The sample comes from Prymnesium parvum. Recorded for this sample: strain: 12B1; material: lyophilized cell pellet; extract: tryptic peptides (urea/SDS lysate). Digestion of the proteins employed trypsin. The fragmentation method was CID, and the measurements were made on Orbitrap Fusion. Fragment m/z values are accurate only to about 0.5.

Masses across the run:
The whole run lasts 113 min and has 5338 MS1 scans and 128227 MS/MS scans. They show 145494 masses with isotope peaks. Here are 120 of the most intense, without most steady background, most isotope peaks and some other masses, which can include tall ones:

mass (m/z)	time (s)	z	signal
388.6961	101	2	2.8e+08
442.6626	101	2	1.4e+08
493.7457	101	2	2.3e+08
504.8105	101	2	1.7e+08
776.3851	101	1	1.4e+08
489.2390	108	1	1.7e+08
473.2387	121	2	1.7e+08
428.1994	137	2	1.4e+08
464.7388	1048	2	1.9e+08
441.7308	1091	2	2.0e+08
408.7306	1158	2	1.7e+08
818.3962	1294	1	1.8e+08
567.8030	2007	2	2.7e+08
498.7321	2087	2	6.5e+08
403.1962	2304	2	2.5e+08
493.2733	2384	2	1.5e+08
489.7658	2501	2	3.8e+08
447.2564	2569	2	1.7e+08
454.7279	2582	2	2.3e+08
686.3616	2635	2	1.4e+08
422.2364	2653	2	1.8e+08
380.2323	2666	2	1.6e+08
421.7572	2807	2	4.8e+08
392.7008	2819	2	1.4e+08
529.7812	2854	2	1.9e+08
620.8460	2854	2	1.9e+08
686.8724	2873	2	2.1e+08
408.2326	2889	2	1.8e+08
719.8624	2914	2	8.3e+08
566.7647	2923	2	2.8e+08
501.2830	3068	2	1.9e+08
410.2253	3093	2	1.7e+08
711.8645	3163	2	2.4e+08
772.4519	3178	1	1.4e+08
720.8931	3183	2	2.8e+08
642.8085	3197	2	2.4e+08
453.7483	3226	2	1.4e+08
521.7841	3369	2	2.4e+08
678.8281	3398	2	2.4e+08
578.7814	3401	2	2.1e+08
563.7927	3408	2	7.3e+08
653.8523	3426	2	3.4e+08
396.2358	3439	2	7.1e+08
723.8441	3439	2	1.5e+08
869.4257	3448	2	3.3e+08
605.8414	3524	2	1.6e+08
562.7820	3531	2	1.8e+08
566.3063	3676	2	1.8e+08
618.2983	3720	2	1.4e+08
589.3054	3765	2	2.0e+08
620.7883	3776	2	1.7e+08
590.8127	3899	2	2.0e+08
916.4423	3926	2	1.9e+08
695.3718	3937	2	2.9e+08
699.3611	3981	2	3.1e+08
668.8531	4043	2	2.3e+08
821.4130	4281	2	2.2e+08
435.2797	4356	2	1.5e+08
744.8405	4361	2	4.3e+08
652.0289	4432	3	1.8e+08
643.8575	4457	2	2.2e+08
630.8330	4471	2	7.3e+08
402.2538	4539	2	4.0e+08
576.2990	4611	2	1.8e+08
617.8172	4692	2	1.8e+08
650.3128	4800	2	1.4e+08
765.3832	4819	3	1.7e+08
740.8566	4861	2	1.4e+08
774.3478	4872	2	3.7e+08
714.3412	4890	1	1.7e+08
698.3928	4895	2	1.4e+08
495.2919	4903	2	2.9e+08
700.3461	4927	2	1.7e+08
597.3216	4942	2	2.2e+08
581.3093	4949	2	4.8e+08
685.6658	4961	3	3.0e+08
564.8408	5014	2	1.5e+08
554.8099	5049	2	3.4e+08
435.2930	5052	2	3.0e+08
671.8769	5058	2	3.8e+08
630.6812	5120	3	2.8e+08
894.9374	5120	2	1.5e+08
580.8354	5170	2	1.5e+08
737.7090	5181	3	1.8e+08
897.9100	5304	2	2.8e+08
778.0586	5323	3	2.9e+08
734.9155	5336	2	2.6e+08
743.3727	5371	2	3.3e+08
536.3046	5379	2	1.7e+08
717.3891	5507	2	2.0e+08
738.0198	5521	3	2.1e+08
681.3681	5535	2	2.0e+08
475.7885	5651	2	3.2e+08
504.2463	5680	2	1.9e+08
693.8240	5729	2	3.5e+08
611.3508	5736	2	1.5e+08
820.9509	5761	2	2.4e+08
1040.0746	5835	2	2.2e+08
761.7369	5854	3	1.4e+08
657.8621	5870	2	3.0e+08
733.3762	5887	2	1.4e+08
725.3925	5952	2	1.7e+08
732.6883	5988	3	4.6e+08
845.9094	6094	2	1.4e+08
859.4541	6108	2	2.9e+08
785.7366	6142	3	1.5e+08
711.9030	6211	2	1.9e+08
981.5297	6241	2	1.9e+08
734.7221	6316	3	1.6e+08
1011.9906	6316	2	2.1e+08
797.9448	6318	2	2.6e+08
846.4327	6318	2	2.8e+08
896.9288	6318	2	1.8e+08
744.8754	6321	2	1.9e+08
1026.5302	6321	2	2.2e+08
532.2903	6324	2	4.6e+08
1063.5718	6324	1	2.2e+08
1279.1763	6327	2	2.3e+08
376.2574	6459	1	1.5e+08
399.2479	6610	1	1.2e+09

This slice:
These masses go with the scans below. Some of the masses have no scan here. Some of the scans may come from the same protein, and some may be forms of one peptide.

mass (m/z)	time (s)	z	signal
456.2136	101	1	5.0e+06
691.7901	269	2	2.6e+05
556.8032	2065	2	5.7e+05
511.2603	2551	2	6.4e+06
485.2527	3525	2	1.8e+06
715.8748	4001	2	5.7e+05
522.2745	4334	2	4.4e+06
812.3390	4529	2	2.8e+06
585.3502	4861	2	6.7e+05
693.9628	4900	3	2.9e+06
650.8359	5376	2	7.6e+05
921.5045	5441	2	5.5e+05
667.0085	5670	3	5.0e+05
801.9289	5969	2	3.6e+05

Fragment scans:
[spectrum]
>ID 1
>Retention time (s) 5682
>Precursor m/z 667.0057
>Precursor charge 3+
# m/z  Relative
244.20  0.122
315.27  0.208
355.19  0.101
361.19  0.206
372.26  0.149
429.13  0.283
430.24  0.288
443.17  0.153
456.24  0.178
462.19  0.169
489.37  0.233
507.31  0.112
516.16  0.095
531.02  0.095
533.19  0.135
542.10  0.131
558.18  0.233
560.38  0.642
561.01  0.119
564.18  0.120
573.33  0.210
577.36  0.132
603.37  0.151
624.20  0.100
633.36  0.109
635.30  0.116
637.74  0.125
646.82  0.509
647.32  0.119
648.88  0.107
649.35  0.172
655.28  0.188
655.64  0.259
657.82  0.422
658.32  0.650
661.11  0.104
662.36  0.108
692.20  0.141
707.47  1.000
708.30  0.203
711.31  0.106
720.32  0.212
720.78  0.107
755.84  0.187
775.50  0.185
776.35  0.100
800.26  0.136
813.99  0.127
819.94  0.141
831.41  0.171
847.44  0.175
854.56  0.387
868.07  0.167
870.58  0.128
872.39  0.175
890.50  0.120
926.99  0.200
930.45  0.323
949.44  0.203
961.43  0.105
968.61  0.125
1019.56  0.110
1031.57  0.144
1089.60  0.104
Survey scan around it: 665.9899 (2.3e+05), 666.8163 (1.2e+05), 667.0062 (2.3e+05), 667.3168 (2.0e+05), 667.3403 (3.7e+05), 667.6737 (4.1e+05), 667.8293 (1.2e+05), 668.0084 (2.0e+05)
Peptide matches: {"KGDLQSSDVTNFFAQTIK": "very high"}
Source protein: Uncharacterized protein (AB1Y20_001536, A0AB34KCB0)
Fragment ions: 361.19 = y3; 489.37 = y4; 560.38 = y5; 707.47 = y6; 854.56 = y7; 968.61 = y8; 315.27 = b6 2+; 831.41 = b8; 930.45 = b9; 1031.57 = b10; 573.33 = b11 2+; 646.82 = b12 2+; 755.84 = b14 2+; 819.94 = b15 2+; 870.58 = b16 2+; 507.31 = b10-H2O 2+; 720.32 = b13 2+ or y13-H2O 2+; 926.99 = b17 2+ or y17-H2O 2+; 661.11 = precursor-H2O 3+; 708.30 = y6 isotope

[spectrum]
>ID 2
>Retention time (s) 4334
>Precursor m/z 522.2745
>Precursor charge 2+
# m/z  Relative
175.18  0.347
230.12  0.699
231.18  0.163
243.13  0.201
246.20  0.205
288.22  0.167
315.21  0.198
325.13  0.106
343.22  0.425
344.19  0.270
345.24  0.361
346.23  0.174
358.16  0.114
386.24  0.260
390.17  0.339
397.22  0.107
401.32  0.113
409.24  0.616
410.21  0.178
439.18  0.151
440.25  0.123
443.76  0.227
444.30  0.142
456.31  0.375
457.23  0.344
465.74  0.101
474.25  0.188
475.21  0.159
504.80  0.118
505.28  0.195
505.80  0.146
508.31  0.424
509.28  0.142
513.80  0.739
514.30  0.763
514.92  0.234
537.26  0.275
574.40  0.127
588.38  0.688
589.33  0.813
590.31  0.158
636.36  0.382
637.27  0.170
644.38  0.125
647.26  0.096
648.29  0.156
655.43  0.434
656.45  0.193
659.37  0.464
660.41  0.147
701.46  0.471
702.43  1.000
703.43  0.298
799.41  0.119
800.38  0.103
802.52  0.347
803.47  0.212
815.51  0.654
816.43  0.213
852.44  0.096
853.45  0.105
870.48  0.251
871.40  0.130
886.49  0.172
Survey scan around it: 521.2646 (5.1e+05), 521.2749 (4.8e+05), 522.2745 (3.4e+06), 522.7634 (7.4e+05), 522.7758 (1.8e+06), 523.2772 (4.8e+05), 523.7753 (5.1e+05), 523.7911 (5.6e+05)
Peptide matches: {"IDDLLQGNR": "high"}
Source protein: Uncharacterized protein (AB1Y20_013573, A0AB34IH14)
Fragment ions: 175.18 = y1; 474.25 = y4; 815.51 = y7; 465.74 = y8 2+; 439.18 = b4-H2O; 852.44 = b8-NH3; 816.43 = y7 isotope

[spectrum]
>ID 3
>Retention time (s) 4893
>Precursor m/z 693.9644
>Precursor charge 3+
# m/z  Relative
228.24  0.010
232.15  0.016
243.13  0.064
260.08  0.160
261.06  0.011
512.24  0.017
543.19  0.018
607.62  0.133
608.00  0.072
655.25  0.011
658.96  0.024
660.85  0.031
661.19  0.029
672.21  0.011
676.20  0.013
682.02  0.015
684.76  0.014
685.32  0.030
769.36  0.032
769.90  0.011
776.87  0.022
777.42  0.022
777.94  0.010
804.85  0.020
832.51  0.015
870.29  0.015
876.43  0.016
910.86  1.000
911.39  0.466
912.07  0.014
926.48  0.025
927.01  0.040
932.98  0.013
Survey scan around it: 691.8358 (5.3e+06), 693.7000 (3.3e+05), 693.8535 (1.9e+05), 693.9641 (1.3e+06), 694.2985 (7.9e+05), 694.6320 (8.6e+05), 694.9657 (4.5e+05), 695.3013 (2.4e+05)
Peptide matches: {"VC(+57.02)PDAGC(+57.02)GPGVFMASHFDR": "high"}
Source protein: Ubiquitin-like domain-containing protein (AB1Y20_016186, A0AB34IEJ0)
Fragment ions: 769.36 = y14 2+; 910.86 = y17 2+; 607.62 = y17 3+; 260.08 = b2

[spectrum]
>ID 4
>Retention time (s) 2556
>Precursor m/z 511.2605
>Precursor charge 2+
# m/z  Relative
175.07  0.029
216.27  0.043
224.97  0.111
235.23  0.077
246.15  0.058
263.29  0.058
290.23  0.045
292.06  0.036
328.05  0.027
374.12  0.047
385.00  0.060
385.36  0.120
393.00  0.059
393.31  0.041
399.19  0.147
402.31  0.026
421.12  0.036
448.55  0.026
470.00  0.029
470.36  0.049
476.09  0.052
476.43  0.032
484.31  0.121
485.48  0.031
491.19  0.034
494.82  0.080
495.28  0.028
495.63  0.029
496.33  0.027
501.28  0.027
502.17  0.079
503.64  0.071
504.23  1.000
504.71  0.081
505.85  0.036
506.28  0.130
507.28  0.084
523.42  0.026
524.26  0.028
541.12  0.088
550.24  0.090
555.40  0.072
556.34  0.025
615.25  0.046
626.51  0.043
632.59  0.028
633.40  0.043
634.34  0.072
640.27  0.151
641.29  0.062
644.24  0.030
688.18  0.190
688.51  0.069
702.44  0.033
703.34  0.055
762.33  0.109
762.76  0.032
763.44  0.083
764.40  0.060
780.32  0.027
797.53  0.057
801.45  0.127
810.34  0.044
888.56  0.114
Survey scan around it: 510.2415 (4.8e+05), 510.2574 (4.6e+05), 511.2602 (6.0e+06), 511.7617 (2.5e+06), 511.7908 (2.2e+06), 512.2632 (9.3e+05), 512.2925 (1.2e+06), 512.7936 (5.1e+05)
Peptide matches: no peptide assigned

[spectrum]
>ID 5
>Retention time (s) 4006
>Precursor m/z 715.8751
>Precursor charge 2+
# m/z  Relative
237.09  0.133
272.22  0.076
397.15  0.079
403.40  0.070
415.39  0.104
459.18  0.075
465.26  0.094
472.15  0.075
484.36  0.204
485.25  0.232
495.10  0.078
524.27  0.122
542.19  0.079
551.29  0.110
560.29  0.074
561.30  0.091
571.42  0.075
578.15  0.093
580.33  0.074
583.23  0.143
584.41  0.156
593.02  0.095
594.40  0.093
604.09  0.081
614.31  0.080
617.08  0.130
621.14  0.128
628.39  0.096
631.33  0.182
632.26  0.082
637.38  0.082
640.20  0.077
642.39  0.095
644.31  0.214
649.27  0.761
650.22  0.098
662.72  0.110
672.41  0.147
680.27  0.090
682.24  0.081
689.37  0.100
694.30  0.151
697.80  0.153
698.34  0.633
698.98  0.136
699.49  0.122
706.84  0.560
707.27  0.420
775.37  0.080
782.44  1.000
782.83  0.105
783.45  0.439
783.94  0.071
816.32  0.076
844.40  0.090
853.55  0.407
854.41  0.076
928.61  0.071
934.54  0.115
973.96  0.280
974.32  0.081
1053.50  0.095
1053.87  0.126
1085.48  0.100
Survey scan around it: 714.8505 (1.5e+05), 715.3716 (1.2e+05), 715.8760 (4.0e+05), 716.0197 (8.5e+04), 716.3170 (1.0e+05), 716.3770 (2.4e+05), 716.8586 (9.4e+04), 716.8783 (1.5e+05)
Peptide matches: {"TYIAEAPPELAQK": "high"}
Source protein: Uncharacterized protein (AB1Y20_010481, A0AB34IRM0)
Fragment ions: 459.18 = y4; 782.44 = y7; 853.55 = y8; 1053.50 = y10; 578.15 = b5; 649.27 = b6; 1085.48 = b10; 571.42 = y5-NH3; 560.29 = b5-H2O; 631.33 = b6-H2O; 237.09 = a2; 706.84 = precursor-H2O 2+; 632.26 = b6-H2O isotope; 650.22 = b6 isotope; 854.41 = y8 isotope

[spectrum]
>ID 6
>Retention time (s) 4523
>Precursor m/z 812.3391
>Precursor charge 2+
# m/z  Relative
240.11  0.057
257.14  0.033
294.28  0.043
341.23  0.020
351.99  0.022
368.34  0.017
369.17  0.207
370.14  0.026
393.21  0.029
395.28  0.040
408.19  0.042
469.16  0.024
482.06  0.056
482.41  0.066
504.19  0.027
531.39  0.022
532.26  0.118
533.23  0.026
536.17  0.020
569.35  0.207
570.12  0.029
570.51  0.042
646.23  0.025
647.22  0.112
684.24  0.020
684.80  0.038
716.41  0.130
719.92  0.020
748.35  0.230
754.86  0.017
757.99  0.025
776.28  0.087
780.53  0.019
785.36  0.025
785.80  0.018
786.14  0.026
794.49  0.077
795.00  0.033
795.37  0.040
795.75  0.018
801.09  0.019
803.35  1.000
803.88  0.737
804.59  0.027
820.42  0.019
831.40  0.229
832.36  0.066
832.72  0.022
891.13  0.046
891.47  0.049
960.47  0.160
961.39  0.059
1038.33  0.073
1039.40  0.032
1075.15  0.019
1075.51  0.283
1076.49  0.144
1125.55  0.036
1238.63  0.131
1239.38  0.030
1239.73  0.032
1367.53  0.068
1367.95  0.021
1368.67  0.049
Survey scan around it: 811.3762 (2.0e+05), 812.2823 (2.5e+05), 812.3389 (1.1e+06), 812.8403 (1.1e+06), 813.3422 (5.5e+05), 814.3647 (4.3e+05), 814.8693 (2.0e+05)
Peptide matches: {"QQEYDEDFSSTFK": "very high"}
Source protein: PSI-F (AB1Y20_004097, A0AB34J8P9)
Fragment ions: 294.28 = y2; 395.28 = y3; 482.41 = y4; 569.35 = y5; 716.41 = y6; 831.40 = y7; 960.47 = y8; 1075.51 = y9; 1238.63 = y10; 1367.53 = y11; 748.35 = y12 2+; 257.14 = b2; 240.11 = b2-NH3; 369.17 = b3-NH3; 531.39 = b4-H2O; 532.26 = b4-NH3; 646.23 = b5-H2O; 647.22 = b5-NH3; 776.28 = b6-NH3; 891.47 = b7-NH3; 1038.33 = b8-NH3; 1125.55 = b9-NH3; 803.35 = precursor-H2O 2+; 370.14 = b3-NH3 isotope; 533.23 = b4-NH3 isotope; 832.36 = y7 isotope; 961.39 = y8 isotope; 1039.40 = b8-NH3 isotope; 1076.49 = y9 isotope

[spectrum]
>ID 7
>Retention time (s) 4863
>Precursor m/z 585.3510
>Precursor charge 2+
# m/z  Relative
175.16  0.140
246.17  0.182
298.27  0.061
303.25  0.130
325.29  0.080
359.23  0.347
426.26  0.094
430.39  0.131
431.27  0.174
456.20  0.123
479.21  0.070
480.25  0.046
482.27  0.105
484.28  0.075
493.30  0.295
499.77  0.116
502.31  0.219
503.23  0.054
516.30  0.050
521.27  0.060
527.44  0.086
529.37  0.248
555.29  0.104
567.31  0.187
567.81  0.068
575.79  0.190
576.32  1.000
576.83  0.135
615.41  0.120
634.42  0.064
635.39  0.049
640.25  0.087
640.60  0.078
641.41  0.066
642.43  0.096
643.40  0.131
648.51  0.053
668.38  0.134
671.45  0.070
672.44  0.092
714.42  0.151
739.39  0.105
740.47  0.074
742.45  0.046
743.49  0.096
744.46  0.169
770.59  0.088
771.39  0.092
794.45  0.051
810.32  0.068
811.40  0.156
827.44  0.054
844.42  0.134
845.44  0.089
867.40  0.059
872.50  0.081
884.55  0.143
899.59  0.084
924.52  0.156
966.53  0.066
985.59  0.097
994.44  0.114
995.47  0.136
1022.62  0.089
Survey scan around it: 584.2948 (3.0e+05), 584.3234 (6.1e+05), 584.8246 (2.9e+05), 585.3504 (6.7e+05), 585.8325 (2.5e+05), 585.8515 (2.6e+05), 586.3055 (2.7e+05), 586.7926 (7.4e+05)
Peptide matches: {"ALTGLANVALAR": "very high"}
Source protein: AAA+ ATPase domain-containing protein (AB1Y20_004261, A0AB34J8M1)
Fragment ions: 175.16 = y1; 246.17 = y2; 359.23 = y3; 430.39 = y4; 529.37 = y5; 643.40 = y6; 714.42 = y7; 827.44 = y8; 884.55 = y9; 985.59 = y10; 493.30 = y10 2+; 456.20 = b5; 527.44 = b6; 740.47 = b8; 811.40 = b9; 924.52 = b10; 995.47 = b11; 484.28 = y10-H2O 2+; 325.29 = b4-H2O; 794.45 = b9-NH3; 576.32 = precursor-H2O 2+

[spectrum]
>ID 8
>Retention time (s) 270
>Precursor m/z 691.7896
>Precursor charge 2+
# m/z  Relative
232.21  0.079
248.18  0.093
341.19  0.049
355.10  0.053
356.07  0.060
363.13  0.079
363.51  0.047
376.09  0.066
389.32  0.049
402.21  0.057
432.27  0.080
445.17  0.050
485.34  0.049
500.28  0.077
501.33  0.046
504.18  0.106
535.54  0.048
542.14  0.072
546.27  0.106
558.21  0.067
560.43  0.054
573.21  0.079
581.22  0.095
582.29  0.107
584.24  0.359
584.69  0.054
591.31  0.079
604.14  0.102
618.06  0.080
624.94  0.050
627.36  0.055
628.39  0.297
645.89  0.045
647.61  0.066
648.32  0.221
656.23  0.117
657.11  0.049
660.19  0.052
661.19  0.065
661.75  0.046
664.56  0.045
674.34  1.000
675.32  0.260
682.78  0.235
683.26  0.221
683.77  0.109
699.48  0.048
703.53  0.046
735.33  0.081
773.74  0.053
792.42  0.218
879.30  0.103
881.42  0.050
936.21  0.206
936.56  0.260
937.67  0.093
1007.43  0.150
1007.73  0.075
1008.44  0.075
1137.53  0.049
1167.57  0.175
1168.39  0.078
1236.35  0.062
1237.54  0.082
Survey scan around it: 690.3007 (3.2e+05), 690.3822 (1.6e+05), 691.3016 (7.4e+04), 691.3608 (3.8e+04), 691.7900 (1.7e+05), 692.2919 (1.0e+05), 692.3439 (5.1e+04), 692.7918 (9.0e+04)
Peptide matches: {"SQC(+57.02)AGSGSNC(+57.02)QVK": "very high"}
Source protein: Uncharacterized protein (AB1Y20_001536, A0AB34KCB0)
Fragment ions: 792.42 = y7; 879.30 = y8; 936.56 = y9; 1007.43 = y10; 1167.57 = y11; 584.24 = y11 2+; 376.09 = b3; 504.18 = b5; 591.31 = b6; 1137.53 = b11; 1236.35 = b12; 573.21 = b6-H2O; 648.32 = y5 or b7; 735.33 = y6 or b8; 682.78 = precursor-H2O 2+; 937.67 = y9 isotope; 1168.39 = y11 isotope

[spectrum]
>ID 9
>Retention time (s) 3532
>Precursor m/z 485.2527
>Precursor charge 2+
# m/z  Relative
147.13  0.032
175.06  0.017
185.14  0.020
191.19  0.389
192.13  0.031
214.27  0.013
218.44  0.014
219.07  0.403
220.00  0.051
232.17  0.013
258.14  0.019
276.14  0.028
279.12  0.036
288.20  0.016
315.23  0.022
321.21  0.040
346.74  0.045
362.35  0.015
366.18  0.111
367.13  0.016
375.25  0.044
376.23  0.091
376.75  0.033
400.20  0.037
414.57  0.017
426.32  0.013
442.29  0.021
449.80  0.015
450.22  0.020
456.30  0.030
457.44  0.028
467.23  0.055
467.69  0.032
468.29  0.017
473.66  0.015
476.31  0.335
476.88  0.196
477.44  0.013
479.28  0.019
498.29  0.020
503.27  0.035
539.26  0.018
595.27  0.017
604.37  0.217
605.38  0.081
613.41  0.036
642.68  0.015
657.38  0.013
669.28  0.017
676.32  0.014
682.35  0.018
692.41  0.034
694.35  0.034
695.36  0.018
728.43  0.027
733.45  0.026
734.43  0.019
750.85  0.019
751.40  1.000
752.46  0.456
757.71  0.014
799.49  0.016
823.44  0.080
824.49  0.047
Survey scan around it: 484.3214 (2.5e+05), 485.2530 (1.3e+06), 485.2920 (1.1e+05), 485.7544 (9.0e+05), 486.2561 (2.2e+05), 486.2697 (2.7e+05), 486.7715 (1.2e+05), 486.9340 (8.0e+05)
Peptide matches: {"AFFTQVEK": "very high"}
Source protein: Uncharacterized protein (AB1Y20_001536, A0AB34KCB0)
Fragment ions: 147.13 = y1; 276.14 = y2; 375.25 = y3; 503.27 = y4; 604.37 = y5; 751.40 = y6; 376.23 = y6 2+; 219.07 = b2; 366.18 = b3; 467.23 = b4; 694.35 = b6; 823.44 = b7; 733.45 = y6-H2O; 191.19 = a2; 476.31 = precursor-H2O 2+; 367.13 = b3 isotope; 605.38 = y5 isotope; 695.36 = b6 isotope; 752.46 = y6 isotope; 824.49 = b7 isotope

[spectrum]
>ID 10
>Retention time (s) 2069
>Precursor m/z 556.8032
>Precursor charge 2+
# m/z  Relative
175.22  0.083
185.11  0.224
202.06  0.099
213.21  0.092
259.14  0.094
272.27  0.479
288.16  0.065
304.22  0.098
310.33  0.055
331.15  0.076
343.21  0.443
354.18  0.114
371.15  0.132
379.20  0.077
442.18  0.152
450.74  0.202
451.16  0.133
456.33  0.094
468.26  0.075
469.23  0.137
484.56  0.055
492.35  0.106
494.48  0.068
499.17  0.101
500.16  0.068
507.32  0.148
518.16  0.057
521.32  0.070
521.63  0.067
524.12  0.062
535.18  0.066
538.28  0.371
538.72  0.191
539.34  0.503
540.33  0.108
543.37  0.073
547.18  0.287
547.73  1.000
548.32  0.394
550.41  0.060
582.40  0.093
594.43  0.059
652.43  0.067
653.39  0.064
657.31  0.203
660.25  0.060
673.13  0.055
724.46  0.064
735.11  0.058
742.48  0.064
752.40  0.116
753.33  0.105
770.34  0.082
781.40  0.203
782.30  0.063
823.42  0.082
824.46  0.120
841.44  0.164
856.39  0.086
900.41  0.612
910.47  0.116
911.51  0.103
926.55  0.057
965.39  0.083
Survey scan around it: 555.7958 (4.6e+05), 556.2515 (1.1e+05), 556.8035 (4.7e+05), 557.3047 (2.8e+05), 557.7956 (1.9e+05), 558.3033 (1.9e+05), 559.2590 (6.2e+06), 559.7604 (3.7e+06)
Peptide matches: {"VINENTVAPR": "very high"}
Source protein: Uncharacterized protein (AB1Y20_010481, A0AB34IRM0)
Fragment ions: 175.22 = y1; 343.21 = y3; 442.18 = y4; 543.37 = y5; 657.31 = y6; 900.41 = y8; 450.74 = y8 2+; 507.32 = y9 2+; 213.21 = b2; 456.33 = b4; 770.34 = b7; 841.44 = b8; 752.40 = b7-H2O; 823.42 = b8-H2O; 824.46 = b8-NH3; 185.11 = a2; 742.48 = a7; 910.47 = a9; 272.27 = y2 or y5 2+; 547.73 = precursor-H2O 2+

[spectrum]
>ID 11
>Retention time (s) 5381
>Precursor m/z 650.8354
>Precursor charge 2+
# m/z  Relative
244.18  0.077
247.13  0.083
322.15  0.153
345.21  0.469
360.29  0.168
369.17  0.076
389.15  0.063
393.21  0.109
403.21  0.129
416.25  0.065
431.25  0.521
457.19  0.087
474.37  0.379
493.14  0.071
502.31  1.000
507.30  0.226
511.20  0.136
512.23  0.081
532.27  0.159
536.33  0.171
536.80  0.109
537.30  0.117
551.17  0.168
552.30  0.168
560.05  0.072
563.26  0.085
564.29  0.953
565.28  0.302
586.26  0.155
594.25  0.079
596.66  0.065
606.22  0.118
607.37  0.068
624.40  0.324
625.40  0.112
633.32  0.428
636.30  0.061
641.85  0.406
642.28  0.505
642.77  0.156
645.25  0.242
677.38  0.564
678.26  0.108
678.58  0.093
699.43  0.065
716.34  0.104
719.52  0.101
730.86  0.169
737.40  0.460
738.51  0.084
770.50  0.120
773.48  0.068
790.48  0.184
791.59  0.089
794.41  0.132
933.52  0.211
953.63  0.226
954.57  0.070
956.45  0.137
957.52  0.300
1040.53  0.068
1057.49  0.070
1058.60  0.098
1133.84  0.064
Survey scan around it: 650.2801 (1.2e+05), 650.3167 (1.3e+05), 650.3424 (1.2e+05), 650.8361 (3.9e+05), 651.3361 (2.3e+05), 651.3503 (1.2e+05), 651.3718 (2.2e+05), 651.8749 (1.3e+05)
Peptide matches: {"LSM(+15.99)YLLGNAFR": "very high"}
Source protein: Uncharacterized protein (AB1Y20_001536, A0AB34KCB0)
Fragment ions: 322.15 = y2; 393.21 = y3; 507.30 = y4; 564.29 = y5; 677.38 = y6; 790.48 = y7; 953.63 = y8; 594.25 = y10 2+; 511.20 = b4; 624.40 = b5; 737.40 = b6; 794.41 = b7; 773.48 = y7-NH3; 493.14 = b4-H2O; 606.22 = b5-H2O; 642.28 = precursor-H2O 2+; 565.28 = y5 isotope; 625.40 = b5 isotope; 678.26 = y6 isotope; 738.51 = b6 isotope; 791.59 = y7 isotope; 954.57 = y8 isotope

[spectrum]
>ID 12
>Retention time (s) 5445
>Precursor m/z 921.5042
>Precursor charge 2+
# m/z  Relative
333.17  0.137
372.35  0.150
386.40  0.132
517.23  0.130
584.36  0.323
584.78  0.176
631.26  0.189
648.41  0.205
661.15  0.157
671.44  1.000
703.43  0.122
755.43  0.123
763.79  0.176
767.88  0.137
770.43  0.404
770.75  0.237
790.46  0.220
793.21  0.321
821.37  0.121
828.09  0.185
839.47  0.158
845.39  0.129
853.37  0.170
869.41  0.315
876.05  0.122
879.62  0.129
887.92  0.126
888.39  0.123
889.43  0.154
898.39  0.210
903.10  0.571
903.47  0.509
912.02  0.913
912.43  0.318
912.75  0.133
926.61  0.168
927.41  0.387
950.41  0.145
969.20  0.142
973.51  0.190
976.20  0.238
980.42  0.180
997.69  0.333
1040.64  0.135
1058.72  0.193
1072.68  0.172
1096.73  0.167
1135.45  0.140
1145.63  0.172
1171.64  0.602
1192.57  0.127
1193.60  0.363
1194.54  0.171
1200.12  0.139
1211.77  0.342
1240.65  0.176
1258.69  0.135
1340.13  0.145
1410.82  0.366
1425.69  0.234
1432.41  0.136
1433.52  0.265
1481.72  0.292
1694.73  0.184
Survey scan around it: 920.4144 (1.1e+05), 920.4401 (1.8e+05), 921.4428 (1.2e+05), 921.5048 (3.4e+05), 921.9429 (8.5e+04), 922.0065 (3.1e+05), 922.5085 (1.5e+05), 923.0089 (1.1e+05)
Peptide matches: {"FGGVAAQDVQVVSPNLIK": "very high"}
Source protein: FAS1 domain-containing protein (AB1Y20_023072, A0AB34JDS2)
Fragment ions: 584.36 = y5; 671.44 = y6; 770.43 = y7; 869.41 = y8; 997.69 = y9; 1096.73 = y10; 1211.77 = y11; 1410.82 = y13; 1481.72 = y14; 631.26 = b7; 845.39 = b9; 973.51 = b10; 1072.68 = b11; 1171.64 = b12; 1258.69 = b13; 1240.65 = b13-H2O; 333.17 = a4; 912.02 = precursor-H2O 2+

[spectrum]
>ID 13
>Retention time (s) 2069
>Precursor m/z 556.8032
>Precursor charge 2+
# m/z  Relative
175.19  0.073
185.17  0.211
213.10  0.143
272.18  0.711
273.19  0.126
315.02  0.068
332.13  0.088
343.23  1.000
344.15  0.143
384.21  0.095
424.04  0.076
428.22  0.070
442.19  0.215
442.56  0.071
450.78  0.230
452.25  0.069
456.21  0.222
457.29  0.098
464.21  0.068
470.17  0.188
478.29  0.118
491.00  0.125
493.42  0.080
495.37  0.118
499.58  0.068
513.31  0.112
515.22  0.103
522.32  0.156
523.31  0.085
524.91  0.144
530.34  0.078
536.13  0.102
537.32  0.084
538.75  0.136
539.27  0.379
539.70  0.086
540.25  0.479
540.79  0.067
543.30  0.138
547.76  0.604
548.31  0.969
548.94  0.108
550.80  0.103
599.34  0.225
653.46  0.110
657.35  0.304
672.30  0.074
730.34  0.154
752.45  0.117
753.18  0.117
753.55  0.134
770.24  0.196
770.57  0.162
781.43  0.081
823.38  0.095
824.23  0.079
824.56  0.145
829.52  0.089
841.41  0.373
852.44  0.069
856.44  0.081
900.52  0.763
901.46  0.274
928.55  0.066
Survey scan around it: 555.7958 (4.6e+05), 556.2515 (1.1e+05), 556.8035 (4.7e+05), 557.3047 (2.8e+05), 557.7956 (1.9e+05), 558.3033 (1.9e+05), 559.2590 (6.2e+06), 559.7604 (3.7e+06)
Same precursor as scan 10 and at about the same time. The peaks in common include that scan's b8, y1, y3, y4, y5, y6, y8 and y8 2+.
Peptide matches: {"VINENTVAPR": "very high"}
Source protein: Uncharacterized protein (AB1Y20_010481, A0AB34IRM0)
Fragment ions: 175.19 = y1; 272.18 = y2; 343.23 = y3; 442.19 = y4; 543.30 = y5; 657.35 = y6; 900.52 = y8; 450.78 = y8 2+; 213.10 = b2; 456.21 = b4; 770.24 = b7; 841.41 = b8; 752.45 = b7-H2O; 823.38 = b8-H2O; 185.17 = a2; 428.22 = a4; 547.76 = precursor-H2O 2+; 901.46 = y8 isotope

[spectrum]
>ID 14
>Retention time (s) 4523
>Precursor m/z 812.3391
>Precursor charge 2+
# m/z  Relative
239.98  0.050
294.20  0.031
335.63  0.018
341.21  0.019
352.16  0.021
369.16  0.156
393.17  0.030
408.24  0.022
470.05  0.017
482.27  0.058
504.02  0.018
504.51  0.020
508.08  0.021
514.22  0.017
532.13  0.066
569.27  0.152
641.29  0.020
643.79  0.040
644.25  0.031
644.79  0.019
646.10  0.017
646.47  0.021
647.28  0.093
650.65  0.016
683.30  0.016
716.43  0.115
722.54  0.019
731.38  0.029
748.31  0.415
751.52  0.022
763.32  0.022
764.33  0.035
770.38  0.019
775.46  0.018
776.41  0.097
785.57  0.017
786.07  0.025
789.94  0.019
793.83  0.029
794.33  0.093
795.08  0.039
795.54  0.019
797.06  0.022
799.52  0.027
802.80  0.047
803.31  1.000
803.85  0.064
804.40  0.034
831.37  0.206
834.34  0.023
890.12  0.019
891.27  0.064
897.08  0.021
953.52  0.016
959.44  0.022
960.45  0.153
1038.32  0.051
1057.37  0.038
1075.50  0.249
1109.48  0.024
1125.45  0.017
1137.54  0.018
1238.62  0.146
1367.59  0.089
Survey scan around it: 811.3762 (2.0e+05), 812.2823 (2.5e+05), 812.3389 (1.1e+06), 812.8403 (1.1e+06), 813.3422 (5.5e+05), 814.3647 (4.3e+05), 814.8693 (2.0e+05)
The same precursor as scan 6 and at about the same time. Shared peaks include that scan's y5, y6, y7, y8, y9, y10, y11 and y12 2+.
Peptide matches: {"QQEYDEDFSSTFK": "very high"}
Source protein: PSI-F (AB1Y20_004097, A0AB34J8P9)
Fragment ions: 294.20 = y2; 482.27 = y4; 569.27 = y5; 716.43 = y6; 831.37 = y7; 960.45 = y8; 1075.50 = y9; 1238.62 = y10; 1367.59 = y11; 748.31 = y12 2+; 1057.37 = y9-H2O; 239.98 = b2-NH3; 369.16 = b3-NH3; 532.13 = b4-NH3; 647.28 = b5-NH3; 776.41 = b6-NH3; 891.27 = b7-NH3; 1038.32 = b8-NH3; 1125.45 = b9-NH3; 803.31 = precursor-H2O 2+

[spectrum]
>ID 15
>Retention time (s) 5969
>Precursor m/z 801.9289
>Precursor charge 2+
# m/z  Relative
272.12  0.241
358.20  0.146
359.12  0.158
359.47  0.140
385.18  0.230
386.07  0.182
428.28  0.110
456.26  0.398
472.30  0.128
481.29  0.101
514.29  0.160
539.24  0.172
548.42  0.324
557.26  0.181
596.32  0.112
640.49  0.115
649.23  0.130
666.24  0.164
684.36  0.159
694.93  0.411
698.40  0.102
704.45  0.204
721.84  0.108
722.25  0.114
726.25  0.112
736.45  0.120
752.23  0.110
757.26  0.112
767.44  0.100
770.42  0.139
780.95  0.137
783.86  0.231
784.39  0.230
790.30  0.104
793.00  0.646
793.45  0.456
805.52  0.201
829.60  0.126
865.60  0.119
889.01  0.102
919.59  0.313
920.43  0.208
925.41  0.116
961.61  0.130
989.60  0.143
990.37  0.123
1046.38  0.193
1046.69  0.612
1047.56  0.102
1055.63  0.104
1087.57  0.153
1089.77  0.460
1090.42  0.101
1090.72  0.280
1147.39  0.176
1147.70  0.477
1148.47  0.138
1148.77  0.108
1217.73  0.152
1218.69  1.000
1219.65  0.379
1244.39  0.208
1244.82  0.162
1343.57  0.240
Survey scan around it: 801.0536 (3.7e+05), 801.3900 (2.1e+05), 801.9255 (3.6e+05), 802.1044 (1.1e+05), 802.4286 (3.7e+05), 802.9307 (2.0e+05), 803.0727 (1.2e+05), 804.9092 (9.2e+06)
Peptide matches: {"GNDVQGLNTGVFLLR": "high"}
Source protein: Uncharacterized protein (AB1Y20_010481, A0AB34IRM0)
Fragment ions: 548.42 = y4; 704.45 = y6; 805.52 = y7; 919.59 = y8; 1089.77 = y10; 1217.73 = y11; 514.29 = b5; 684.36 = b7; 1055.63 = b11; 358.20 = a4; 770.42 = a8; 793.00 = precursor-H2O 2+; 920.43 = y8 isotope

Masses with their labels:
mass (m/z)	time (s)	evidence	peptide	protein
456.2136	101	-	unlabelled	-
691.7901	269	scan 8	SQC(+57.02)AGSGSNC(+57.02)QVK	Uncharacterized protein (A0AB34KCB0)
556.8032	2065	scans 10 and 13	VINENTVAPR	Uncharacterized protein (A0AB34IRM0)
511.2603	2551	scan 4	unlabelled	-
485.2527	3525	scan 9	AFFTQVEK	Uncharacterized protein (A0AB34KCB0)
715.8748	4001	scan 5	TYIAEAPPELAQK	Uncharacterized protein (A0AB34IRM0)
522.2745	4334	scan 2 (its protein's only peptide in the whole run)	IDDLLQGNR	Uncharacterized protein (A0AB34IH14) (rests on one peptide)
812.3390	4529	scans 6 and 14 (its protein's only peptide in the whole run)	QQEYDEDFSSTFK	PSI-F (A0AB34J8P9) (rests on one peptide)
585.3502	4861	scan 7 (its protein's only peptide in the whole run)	ALTGLANVALAR	AAA+ ATPase domain-containing protein (A0AB34J8M1) (rests on one peptide)
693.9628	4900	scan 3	VC(+57.02)PDAGC(+57.02)GPGVFMASHFDR	Ubiquitin-like domain-containing protein (A0AB34IEJ0)
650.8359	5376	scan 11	LSM(+15.99)YLLGNAFR	Uncharacterized protein (A0AB34KCB0)
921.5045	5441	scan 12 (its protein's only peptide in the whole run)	FGGVAAQDVQVVSPNLIK	FAS1 domain-containing protein (A0AB34JDS2) (rests on one peptide)
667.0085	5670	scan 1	KGDLQSSDVTNFFAQTIK	Uncharacterized protein (A0AB34KCB0)
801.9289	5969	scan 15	GNDVQGLNTGVFLLR	Uncharacterized protein (A0AB34IRM0)

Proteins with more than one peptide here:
- Scans 1, 8, 9 and 11: 4 peptides of Uncharacterized protein (AB1Y20_001536, A0AB34KCB0). These scans cover residues 111-128, 136-148, 160-170 and 188-195 of its 253 residues.
- Scans 5, 10, 13 and 15: 3 peptides of Uncharacterized protein (AB1Y20_010481, A0AB34IRM0). These scans cover residues 322-336, 644-653 and 809-821 of its 860 residues.